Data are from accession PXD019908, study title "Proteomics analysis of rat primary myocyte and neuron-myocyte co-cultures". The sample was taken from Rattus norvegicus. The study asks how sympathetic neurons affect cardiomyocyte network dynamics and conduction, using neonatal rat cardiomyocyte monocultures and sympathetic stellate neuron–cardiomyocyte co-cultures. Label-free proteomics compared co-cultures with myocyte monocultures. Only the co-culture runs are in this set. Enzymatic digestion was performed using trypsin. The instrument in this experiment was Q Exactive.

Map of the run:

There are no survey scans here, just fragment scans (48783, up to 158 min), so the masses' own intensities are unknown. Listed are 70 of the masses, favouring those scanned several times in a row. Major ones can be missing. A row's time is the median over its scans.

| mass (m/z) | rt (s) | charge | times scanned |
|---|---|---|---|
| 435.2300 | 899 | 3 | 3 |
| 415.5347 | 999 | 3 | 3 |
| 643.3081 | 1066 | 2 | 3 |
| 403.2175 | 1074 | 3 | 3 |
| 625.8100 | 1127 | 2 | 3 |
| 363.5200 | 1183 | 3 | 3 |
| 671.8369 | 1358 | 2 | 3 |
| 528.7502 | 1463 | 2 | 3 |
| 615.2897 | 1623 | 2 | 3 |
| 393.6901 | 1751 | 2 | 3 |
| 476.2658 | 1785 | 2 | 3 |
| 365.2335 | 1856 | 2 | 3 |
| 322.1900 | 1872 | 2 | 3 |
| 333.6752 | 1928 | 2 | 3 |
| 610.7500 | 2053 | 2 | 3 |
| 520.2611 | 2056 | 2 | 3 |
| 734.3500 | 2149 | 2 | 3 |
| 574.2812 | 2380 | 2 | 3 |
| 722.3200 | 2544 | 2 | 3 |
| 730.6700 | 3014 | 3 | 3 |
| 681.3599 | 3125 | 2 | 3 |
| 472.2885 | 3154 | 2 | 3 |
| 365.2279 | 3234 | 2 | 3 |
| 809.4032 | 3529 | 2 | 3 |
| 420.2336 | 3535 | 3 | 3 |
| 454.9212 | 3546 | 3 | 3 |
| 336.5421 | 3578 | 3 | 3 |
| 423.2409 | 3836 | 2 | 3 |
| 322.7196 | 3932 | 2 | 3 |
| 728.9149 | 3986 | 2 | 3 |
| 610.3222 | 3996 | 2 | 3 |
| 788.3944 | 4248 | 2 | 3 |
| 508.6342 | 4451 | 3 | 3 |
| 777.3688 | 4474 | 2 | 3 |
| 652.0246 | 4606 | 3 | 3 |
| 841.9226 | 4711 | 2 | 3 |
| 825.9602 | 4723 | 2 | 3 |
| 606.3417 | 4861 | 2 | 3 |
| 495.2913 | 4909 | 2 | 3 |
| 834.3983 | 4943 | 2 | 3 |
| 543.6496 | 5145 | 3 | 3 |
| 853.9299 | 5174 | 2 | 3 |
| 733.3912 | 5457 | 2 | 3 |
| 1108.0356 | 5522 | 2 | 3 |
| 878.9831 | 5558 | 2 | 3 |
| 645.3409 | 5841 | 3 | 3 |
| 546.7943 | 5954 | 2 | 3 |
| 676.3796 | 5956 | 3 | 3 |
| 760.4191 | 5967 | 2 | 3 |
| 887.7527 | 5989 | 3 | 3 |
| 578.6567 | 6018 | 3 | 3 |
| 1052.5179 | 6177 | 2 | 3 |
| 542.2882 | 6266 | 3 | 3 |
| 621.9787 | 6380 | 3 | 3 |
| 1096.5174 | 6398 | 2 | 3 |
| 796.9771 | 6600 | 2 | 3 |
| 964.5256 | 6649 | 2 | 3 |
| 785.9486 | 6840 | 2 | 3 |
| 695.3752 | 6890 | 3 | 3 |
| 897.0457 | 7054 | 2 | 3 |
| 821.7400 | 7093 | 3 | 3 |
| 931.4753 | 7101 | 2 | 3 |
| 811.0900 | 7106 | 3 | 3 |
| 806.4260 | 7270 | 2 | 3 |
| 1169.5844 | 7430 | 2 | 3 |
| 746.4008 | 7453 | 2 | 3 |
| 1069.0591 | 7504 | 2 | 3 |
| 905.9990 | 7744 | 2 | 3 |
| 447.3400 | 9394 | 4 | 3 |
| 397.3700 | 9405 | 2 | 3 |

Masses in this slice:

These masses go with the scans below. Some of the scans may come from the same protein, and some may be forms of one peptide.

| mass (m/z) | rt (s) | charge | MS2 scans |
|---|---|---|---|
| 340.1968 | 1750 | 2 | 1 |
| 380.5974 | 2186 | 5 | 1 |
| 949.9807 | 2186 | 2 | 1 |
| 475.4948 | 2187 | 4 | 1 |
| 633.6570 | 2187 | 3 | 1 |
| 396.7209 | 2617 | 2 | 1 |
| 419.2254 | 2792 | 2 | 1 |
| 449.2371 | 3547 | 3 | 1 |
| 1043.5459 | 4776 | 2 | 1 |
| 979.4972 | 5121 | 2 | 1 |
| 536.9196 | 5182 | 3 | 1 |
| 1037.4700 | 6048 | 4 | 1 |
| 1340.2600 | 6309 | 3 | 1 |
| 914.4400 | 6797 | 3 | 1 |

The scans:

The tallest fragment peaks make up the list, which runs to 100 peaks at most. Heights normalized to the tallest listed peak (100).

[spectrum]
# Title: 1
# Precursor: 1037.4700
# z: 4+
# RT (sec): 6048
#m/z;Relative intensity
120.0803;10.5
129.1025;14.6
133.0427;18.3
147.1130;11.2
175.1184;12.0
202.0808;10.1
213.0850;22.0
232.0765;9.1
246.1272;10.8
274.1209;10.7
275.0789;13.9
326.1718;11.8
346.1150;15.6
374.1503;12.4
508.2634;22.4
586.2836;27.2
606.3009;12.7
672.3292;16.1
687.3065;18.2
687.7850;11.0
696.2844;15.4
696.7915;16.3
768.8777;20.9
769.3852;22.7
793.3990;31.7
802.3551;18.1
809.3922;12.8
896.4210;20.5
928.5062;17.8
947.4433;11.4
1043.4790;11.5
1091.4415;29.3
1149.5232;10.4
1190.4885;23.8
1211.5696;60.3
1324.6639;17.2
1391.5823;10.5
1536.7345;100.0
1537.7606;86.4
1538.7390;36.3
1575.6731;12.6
Peaks accounted for:
147.1130: y1+
672.3292: y6+
809.3922: y7+
896.4210: y8+
1043.4790: y9+
1211.5696: y11+
606.3009: y11++
1324.6639: y12+
1536.7345: y14+
768.8777: y14++
1149.5232: y21++
586.2836: b5+
802.3551: b7+
1091.4415: b9+
1190.4885: b10+
1391.5823: b12+
696.2844: b12++
1575.6731: b14+
129.1025: y1-H2O+
947.4433: y17-NH3++
687.7850: b12-NH3++
202.0808: int(NS)
213.0850: int(PD)
232.0765: int(AC[Carbamidomethyl])
246.1272: int(C[Carbamidomethyl]L-CO)
274.1209: int(C[Carbamidomethyl]L)
326.1718: int(PDL)
120.0803: imm. F
133.0427: imm. C(cam)
696.7915: b12++ isotope
769.3852: y14++ isotope
Sequence: KDQDVTDC[Carbamidomethyl]EVNSLAC[Carbamidomethyl]LSQTAN[Deamidated]C[Carbamidomethyl]VPDLPAFSHGGFTYK with an M+1 precursor, probability 50% or KDQDVTDC[Carbamidomethyl]EVNSLAC[Carbamidomethyl]LSQTANC[Carbamidomethyl]VPDLPAFSHGGFTYK with an M+2 precursor, probability 25% or KDQDVTDC[Carbamidomethyl]EVNSLAC[Carbamidomethyl]LSQ[Deamidated]TANC[Carbamidomethyl]VPDLPAFSHGGFTYK with an M+1 precursor, probability 10%
The extra dalton could be deamidation or an isotope peak.

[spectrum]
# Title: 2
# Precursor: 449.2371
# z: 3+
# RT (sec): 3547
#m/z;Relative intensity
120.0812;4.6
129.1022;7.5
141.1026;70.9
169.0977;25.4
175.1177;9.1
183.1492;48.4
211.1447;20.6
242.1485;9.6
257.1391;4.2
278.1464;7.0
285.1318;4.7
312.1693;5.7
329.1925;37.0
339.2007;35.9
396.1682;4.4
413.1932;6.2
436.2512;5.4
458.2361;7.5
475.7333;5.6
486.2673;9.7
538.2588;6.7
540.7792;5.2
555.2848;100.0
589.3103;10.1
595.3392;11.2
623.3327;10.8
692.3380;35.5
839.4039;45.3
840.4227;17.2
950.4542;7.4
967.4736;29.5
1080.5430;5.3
Peaks accounted for:
175.1177: y1+
329.1925: y3+
458.2361: y4+
555.2848: y5+
278.1464: y5++
692.3380: y6+
839.4039: y7+
967.4736: y8+
1080.5430: y9+
540.7792: y9++
589.3103: y10++
169.0977: b2+
312.1693: y3-NH3+
538.2588: y5-NH3+
950.4542: y8-NH3+
475.7333: y8-NH3++
141.1026: a2+
183.1492: int(PL-CO)
211.1447: int(PL)
242.1485: int(LQ)
257.1391: int(FH-CO)
285.1318: int(FH)
339.2007: int(PLQ)
413.1932: int(QFH)
436.2512: int(PPLQ)
486.2673: int(PLQF)
120.0812: imm. F
Sequence: APPLQFHPEGPR, probability 99%

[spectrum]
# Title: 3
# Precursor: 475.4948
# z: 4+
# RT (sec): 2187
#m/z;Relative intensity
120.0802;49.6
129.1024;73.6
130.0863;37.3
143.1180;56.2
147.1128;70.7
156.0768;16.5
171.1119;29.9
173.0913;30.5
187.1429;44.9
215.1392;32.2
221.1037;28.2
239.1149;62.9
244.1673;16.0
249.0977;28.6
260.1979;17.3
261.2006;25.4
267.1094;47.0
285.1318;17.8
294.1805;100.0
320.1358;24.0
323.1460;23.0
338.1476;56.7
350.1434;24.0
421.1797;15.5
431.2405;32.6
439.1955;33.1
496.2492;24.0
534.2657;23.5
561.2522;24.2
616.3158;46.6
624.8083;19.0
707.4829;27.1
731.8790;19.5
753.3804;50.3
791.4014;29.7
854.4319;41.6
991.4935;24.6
Peaks accounted for:
147.1128: y1+
294.1805: y2+
431.2405: y3+
616.3158: y5+
753.3804: y6+
854.4319: y7+
991.4935: y8+
496.2492: y8++
624.8083: y11++
731.8790: y13++
171.1119: b2+
129.1024: y1-H2O+
130.0863: y1-NH3+
791.4014: b8-H2O+
143.1180: a2+
187.1429: int(TL-CO)
215.1392: int(TL)
221.1037: int(HT-H2O)
239.1149: int(HT)
249.0977: int(EH-H2O)
267.1094: int(EH)
285.1318: int(HF)
320.1358: int(AEH-H2O)
323.1460: int(HNA)
338.1476: int(AEH)
439.1955: int(AEHT)
120.0802: imm. F
Sequence: VAEHTLGTVHTHNAHFK, probability 99%

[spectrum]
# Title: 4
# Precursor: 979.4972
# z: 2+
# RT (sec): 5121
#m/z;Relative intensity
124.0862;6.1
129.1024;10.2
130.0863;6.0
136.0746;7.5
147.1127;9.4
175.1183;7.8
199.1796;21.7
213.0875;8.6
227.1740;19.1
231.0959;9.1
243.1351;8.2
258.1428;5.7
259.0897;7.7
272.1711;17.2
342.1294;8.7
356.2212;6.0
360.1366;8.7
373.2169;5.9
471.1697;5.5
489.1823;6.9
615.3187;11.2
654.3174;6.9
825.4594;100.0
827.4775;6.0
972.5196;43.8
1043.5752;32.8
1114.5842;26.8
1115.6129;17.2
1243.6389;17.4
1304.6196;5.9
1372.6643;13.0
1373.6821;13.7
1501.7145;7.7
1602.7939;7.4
Peaks accounted for:
175.1183: y1+
272.1711: y2+
373.2169: y3+
615.3187: y6+
825.4594: y8+
972.5196: y9+
1043.5752: y10+
1114.5842: y11+
1243.6389: y12+
1372.6643: y13+
1501.7145: y14+
1602.7939: y15+
227.1740: b2+
356.2212: b3+
199.1796: a2+
213.0875: int(ET-H2O)
231.0959: int(ET)
243.1351: int(LE)
259.0897: int(EE)
342.1294: int(ETE-H2O)
360.1366: int(ETE)
489.1823: int(ETEE)
Sequence: LLETEEEAAFPLGNATPR, probability 99%

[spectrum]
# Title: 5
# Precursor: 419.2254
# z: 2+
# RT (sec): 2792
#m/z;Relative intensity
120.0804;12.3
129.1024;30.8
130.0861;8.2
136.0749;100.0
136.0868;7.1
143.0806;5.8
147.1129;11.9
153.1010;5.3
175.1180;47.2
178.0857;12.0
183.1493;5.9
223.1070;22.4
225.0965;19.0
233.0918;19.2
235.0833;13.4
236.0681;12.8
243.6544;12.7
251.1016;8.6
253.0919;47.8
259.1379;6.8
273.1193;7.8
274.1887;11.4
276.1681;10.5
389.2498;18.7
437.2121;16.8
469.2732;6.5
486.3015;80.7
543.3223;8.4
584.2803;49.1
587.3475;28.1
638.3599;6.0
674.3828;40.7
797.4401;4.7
Peaks accounted for:
175.1180: y1+
276.1681: y2+
389.2498: y3+
486.3015: y4+
243.6544: y4++
587.3475: y5+
674.3828: y6+
251.1016: b2+
259.1379: y2-NH3+
469.2732: y4-NH3+
233.0918: b2-H2O+
223.1070: a2+
136.0749: imm. Y
Sequence: YSTPLTR, probability 99%

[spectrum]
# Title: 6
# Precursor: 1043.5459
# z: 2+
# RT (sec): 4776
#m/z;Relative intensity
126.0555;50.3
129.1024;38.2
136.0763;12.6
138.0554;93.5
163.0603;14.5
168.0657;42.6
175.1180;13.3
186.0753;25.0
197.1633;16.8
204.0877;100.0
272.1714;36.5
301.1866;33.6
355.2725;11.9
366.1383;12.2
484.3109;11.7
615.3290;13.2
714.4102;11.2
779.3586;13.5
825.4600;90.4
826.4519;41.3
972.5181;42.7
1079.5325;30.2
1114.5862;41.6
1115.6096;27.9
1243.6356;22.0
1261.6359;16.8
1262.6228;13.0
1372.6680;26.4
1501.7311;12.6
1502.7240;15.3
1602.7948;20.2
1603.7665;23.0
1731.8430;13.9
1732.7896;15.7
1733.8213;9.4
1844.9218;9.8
Compared with scan 4, this peptide measures about 128.10 Da heavier. The peaks in common include scan 4's y6+, y8+, y9+, y11+, y12+, y13+, y14+ and y15+. Shifted by that mass: scan 4's b2+ to 355.2725 (b3+ here), b3+ to 484.3109 (b4+ here).
Peaks accounted for:
175.1180: y1+
272.1714: y2+
615.3290: y6+
825.4600: y8+
972.5181: y9+
1114.5862: y11+
1243.6356: y12+
1372.6680: y13+
1501.7311: y14+
1602.7948: y15+
1731.8430: y16+
1844.9218: y17+
355.2725: b3+
484.3109: b4+
714.4102: b6+
1261.6359: b11+
1502.7240: y14+ isotope
Sequence: KLLETEEEAAFPLGNATPR, probability 99%

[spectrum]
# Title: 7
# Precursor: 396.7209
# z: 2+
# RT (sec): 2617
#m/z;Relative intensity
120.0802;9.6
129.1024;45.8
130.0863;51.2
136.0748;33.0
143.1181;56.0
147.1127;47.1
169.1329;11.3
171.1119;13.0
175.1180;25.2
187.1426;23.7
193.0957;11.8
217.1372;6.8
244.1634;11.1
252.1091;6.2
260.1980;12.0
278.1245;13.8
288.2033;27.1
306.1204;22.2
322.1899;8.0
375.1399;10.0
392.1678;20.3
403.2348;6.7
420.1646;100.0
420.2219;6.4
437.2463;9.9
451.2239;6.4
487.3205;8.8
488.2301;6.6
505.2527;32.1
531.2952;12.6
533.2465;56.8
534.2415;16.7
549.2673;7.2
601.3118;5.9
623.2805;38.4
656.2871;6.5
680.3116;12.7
Peaks accounted for:
147.1127: y1+
260.1980: y2+
487.3205: y4+
244.1634: y4++
306.1204: b3+
420.1646: b4+
533.2465: b5+
129.1024: y1-H2O+
130.0863: y1-NH3+
278.1245: a3+
392.1678: a4+
505.2527: a5+
252.1091: int(HN)
Sequence: [Gln->pyro-Glu]-QGHNLLK, probability 98%

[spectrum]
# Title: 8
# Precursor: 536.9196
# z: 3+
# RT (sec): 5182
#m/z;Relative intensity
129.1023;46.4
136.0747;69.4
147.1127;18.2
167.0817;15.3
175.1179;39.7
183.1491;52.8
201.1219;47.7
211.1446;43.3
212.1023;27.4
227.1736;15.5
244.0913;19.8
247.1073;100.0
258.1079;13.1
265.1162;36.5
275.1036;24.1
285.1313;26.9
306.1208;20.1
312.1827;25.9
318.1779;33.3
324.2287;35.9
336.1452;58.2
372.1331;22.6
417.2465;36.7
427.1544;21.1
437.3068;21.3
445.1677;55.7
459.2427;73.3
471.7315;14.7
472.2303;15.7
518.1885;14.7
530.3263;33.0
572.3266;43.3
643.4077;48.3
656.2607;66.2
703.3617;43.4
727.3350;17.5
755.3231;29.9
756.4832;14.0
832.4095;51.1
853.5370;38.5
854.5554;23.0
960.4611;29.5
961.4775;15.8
Peaks accounted for:
175.1179: y1+
459.2427: y3+
572.3266: y4+
703.3617: y5+
832.4095: y6+
960.4611: y7+
471.7315: y7-H2O++
275.1036: b2-H2O+
518.1885: b4-H2O+
265.1162: a2+
136.0747: imm. Y
472.2303: y7-H2O++ isotope
Sequence: EYQDIQEMIFHR, probability 99%

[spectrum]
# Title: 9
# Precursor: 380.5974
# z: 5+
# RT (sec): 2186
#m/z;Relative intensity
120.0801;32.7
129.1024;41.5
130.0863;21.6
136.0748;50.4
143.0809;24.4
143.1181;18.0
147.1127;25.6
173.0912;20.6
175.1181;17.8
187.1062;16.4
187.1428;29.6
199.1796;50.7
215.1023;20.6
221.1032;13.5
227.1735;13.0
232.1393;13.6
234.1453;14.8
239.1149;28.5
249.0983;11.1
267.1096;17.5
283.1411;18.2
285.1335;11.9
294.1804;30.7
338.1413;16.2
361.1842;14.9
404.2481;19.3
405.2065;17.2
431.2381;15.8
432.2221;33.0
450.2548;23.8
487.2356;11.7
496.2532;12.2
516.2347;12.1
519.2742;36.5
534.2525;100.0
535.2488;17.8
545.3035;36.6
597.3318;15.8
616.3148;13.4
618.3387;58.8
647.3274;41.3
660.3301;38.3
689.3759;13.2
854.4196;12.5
Same neutral mass as scan 3, in a different charge state and at about the same time. The peaks in common include scan 3's y1+, y2+, y3+, y5+, y7+ and y8++.
Peaks accounted for:
147.1127: y1+
294.1804: y2+
431.2381: y3+
616.3148: y5+
854.4196: y7+
496.2532: y8++
405.2065: b8++
129.1024: y1-H2O+
130.0863: y1-NH3+
487.2356: y8-H2O++
143.1181: a2+
120.0801: imm. F
Sequence: VAEHTLGTVHTHNAHFK, probability 90%

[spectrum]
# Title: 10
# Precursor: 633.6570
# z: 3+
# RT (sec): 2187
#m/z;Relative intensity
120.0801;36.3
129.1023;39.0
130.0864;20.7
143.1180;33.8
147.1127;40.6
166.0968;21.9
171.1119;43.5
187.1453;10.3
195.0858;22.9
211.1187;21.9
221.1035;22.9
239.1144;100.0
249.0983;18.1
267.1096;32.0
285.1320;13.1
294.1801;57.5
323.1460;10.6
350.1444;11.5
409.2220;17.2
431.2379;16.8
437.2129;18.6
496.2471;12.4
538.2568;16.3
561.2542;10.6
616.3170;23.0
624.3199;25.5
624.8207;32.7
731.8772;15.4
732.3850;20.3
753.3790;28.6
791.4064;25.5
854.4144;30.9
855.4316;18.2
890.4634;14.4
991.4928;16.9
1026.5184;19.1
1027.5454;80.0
The same neutral mass as scan 3, in a different charge state and at about the same time. Shared peaks include scan 3's y3+, y5+, y6+, y7+, y8+, y8++, y11++ and y13++.
Peaks accounted for:
147.1127: y1+
294.1801: y2+
431.2379: y3+
616.3170: y5+
753.3790: y6+
854.4144: y7+
991.4928: y8+
496.2471: y8++
624.8207: y11++
731.8772: y13++
171.1119: b2+
437.2129: b4+
538.2568: b5+
129.1023: y1-H2O+
130.0864: y1-NH3+
791.4064: b8-H2O+
890.4634: b9-H2O+
1027.5454: b10-H2O+
143.1180: a2+
211.1187: int(HT-CO)
221.1035: int(HT-H2O)
239.1144: int(HT)
249.0983: int(EH-H2O)
267.1096: int(EH)
285.1320: int(HF)
323.1460: int(HNA)
120.0801: imm. F
732.3850: y13++ isotope
Sequence: VAEHTLGTVHTHNAHFK, probability 99%

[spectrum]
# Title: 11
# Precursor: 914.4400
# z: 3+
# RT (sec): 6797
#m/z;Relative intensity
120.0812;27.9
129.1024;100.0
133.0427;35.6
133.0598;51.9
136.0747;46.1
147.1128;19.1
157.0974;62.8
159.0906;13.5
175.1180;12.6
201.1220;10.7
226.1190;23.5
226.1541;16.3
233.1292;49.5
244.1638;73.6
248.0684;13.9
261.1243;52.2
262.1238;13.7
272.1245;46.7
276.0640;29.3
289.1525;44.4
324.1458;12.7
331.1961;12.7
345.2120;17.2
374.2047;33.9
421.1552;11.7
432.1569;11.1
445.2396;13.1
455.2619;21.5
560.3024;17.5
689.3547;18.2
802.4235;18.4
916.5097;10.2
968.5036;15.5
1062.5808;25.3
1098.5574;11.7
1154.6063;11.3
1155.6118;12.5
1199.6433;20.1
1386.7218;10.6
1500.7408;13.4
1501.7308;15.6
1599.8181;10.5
Peaks accounted for:
147.1128: y1+
244.1638: y2+
345.2120: y3+
560.3024: y5+
689.3547: y6+
802.4235: y7+
1062.5808: y9+
1199.6433: y10+
1500.7408: y12+
1599.8181: y13+
1154.6063: y19++
157.0974: b2+
272.1245: b3+
432.1569: b4+
226.1541: y2-H2O+
455.2619: y4-H2O+
129.1024: a2+
233.1292: int(PY-CO)
248.0684: int(DC[Carbamidomethyl]-CO)
261.1243: int(PY)
276.0640: int(DC[Carbamidomethyl])
324.1458: int(WH)
374.2047: int(PYL)
421.1552: int(C[Carbamidomethyl]PY)
120.0812: imm. F
133.0427: imm. C(cam)
136.0747: imm. Y
159.0906: imm. W
Sequence: GVDC[Carbamidomethyl]PYLATYVDWHFLLESQTPK with an M+2 precursor, probability 99%

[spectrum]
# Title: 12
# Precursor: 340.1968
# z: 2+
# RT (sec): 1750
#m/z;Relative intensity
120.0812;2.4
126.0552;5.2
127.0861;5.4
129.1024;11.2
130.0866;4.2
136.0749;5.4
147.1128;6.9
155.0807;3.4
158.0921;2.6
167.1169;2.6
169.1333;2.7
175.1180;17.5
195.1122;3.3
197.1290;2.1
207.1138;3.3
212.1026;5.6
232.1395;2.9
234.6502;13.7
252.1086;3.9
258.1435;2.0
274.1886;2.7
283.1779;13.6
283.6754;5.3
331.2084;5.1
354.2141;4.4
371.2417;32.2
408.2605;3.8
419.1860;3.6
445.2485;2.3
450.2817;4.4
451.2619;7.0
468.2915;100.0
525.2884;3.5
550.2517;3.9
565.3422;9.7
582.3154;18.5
Peaks accounted for:
175.1180: y1+
274.1886: y2+
371.2417: y3+
468.2915: y4+
234.6502: y4++
565.3422: y5+
283.1779: y5++
212.1026: b3+
158.0921: y1-NH3+
354.2141: y3-NH3+
450.2817: y4-H2O+
451.2619: y4-NH3+
127.0861: int(GP-CO)
155.0807: int(GP)
167.1169: int(PP-CO)
169.1333: int(PV-CO)
195.1122: int(PP)
197.1290: int(PV)
Sequence: GGPPPVR, probability 99%

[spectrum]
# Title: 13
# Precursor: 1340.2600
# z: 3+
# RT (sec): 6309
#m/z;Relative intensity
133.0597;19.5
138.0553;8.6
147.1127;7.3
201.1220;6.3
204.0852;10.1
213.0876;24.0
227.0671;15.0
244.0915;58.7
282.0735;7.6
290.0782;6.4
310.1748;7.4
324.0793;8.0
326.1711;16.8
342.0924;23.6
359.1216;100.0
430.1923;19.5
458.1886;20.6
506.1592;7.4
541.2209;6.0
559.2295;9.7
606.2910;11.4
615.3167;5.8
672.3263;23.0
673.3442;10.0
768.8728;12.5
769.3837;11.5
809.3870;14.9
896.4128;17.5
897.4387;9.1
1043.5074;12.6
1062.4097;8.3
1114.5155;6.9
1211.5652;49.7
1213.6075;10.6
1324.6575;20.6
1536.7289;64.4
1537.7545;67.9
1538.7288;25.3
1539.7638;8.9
Peaks accounted for:
147.1127: y1+
310.1748: y2+
615.3167: y5+
672.3263: y6+
809.3870: y7+
896.4128: y8+
1043.5074: y9+
1114.5155: y10+
1211.5652: y11+
606.2910: y11++
1324.6575: y12+
1536.7289: y14+
768.8728: y14++
244.0915: b2+
359.1216: b3+
458.1886: b4+
559.2295: b5+
1062.4097: b9+
227.0671: b2-NH3+
342.0924: b3-NH3+
541.2209: b5-H2O+
430.1923: a4+
201.1220: int(VT)
213.0876: int(PD)
290.0782: int(C[Carbamidomethyl]E)
326.1711: int(PDL)
Sequence: DQDVTDC[Carbamidomethyl]EVNSLAC[Carbamidomethyl]LSQTANC[Carbamidomethyl]VPDLPAFSHGGFTYK with an M+2 precursor, probability 65% or DQDVTDC[Carbamidomethyl]EVNSLAC[Carbamidomethyl]LSQTAN[Deamidated]C[Carbamidomethyl]VPDLPAFSHGGFTYK with an M+1 precursor, probability 10% or DQDVTDC[Carbamidomethyl]EVN[Deamidated]SLAC[Carbamidomethyl]LSQTANC[Carbamidomethyl]VPDLPAFSHGGFTYK with an M+1 precursor, probability 10%
The extra dalton could be deamidation or an isotope peak.

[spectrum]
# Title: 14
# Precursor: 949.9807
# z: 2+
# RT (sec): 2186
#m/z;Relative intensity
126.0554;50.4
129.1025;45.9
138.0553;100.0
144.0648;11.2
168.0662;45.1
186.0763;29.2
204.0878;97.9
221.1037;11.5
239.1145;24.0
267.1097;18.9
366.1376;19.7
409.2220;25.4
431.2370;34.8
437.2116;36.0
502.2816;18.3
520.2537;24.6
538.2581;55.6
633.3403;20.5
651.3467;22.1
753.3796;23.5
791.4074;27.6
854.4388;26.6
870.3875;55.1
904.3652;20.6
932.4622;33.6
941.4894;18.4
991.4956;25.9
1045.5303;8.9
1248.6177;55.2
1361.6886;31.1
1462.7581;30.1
The same neutral mass as scan 10, at another charge and at about the same time. The peaks in common include scan 10's b4+, b5+, y3+, y6+ and y8+.
Peaks accounted for:
431.2370: y3+
502.2816: y4+
753.3796: y6+
854.4388: y7+
991.4956: y8+
1248.6177: y11+
1361.6886: y12+
1462.7581: y13+
437.2116: b4+
538.2581: b5+
651.3467: b6+
1045.5303: b10+
129.1025: y1-H2O+
520.2537: b5-H2O+
633.3403: b6-H2O+
791.4074: b8-H2O+
409.2220: a4+
941.4894: p-NH3++
221.1037: int(HT-H2O)
239.1145: int(HT)
267.1097: int(EH)
Sequence: VAEHTLGTVHTHNAHFK, probability 99%

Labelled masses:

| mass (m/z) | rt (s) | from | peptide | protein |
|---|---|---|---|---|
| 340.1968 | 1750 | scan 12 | GGPPPVR | Aoc3 |
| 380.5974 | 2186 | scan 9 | VAEHTLGTVHTHNAHFK | Aoc3 |
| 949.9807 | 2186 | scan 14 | VAEHTLGTVHTHNAHFK | Aoc3 |
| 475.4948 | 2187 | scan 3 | VAEHTLGTVHTHNAHFK | Aoc3 |
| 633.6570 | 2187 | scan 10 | VAEHTLGTVHTHNAHFK | Aoc3 |
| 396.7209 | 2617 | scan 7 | [Gln->pyro-Glu]-QGHNLLK | Aoc3 |
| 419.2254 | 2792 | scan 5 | YSTPLTR | Aoc3 |
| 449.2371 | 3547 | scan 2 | APPLQFHPEGPR | Aoc3 |
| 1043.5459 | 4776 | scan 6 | KLLETEEEAAFPLGNATPR | Aoc3 |
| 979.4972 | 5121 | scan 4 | LLETEEEAAFPLGNATPR | Aoc3 |
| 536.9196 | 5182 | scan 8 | EYQDIQEMIFHR | Aoc3 |
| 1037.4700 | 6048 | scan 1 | KDQDVTDC[Carbamidomethyl]EVNSLAC[Carbamidomethyl]LSQTAN[Deamidated]C[Carbamidomethyl]VPDLPAFSHGGFTYK with an M+1 precursor (uncertain) | Aoc3 |
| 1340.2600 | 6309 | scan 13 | DQDVTDC[Carbamidomethyl]EVNSLAC[Carbamidomethyl]LSQTANC[Carbamidomethyl]VPDLPAFSHGGFTYK with an M+2 precursor (uncertain) | Aoc3 |
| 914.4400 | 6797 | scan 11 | GVDC[Carbamidomethyl]PYLATYVDWHFLLESQTPK with an M+2 precursor | Aoc3 |

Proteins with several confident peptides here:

- Scans 1, 2, 3, 4, 5, 6, 7, 8, 9, 10, 11, 12, 13 and 14: 11 peptides of Amine oxidase [copper-containing] 3 (Aoc3, O08590). These scans cover residues 116-122, 175-186, 204-210, 311-322, 394-423, 511-527, 567-585 and 727-763 of its 763 residues.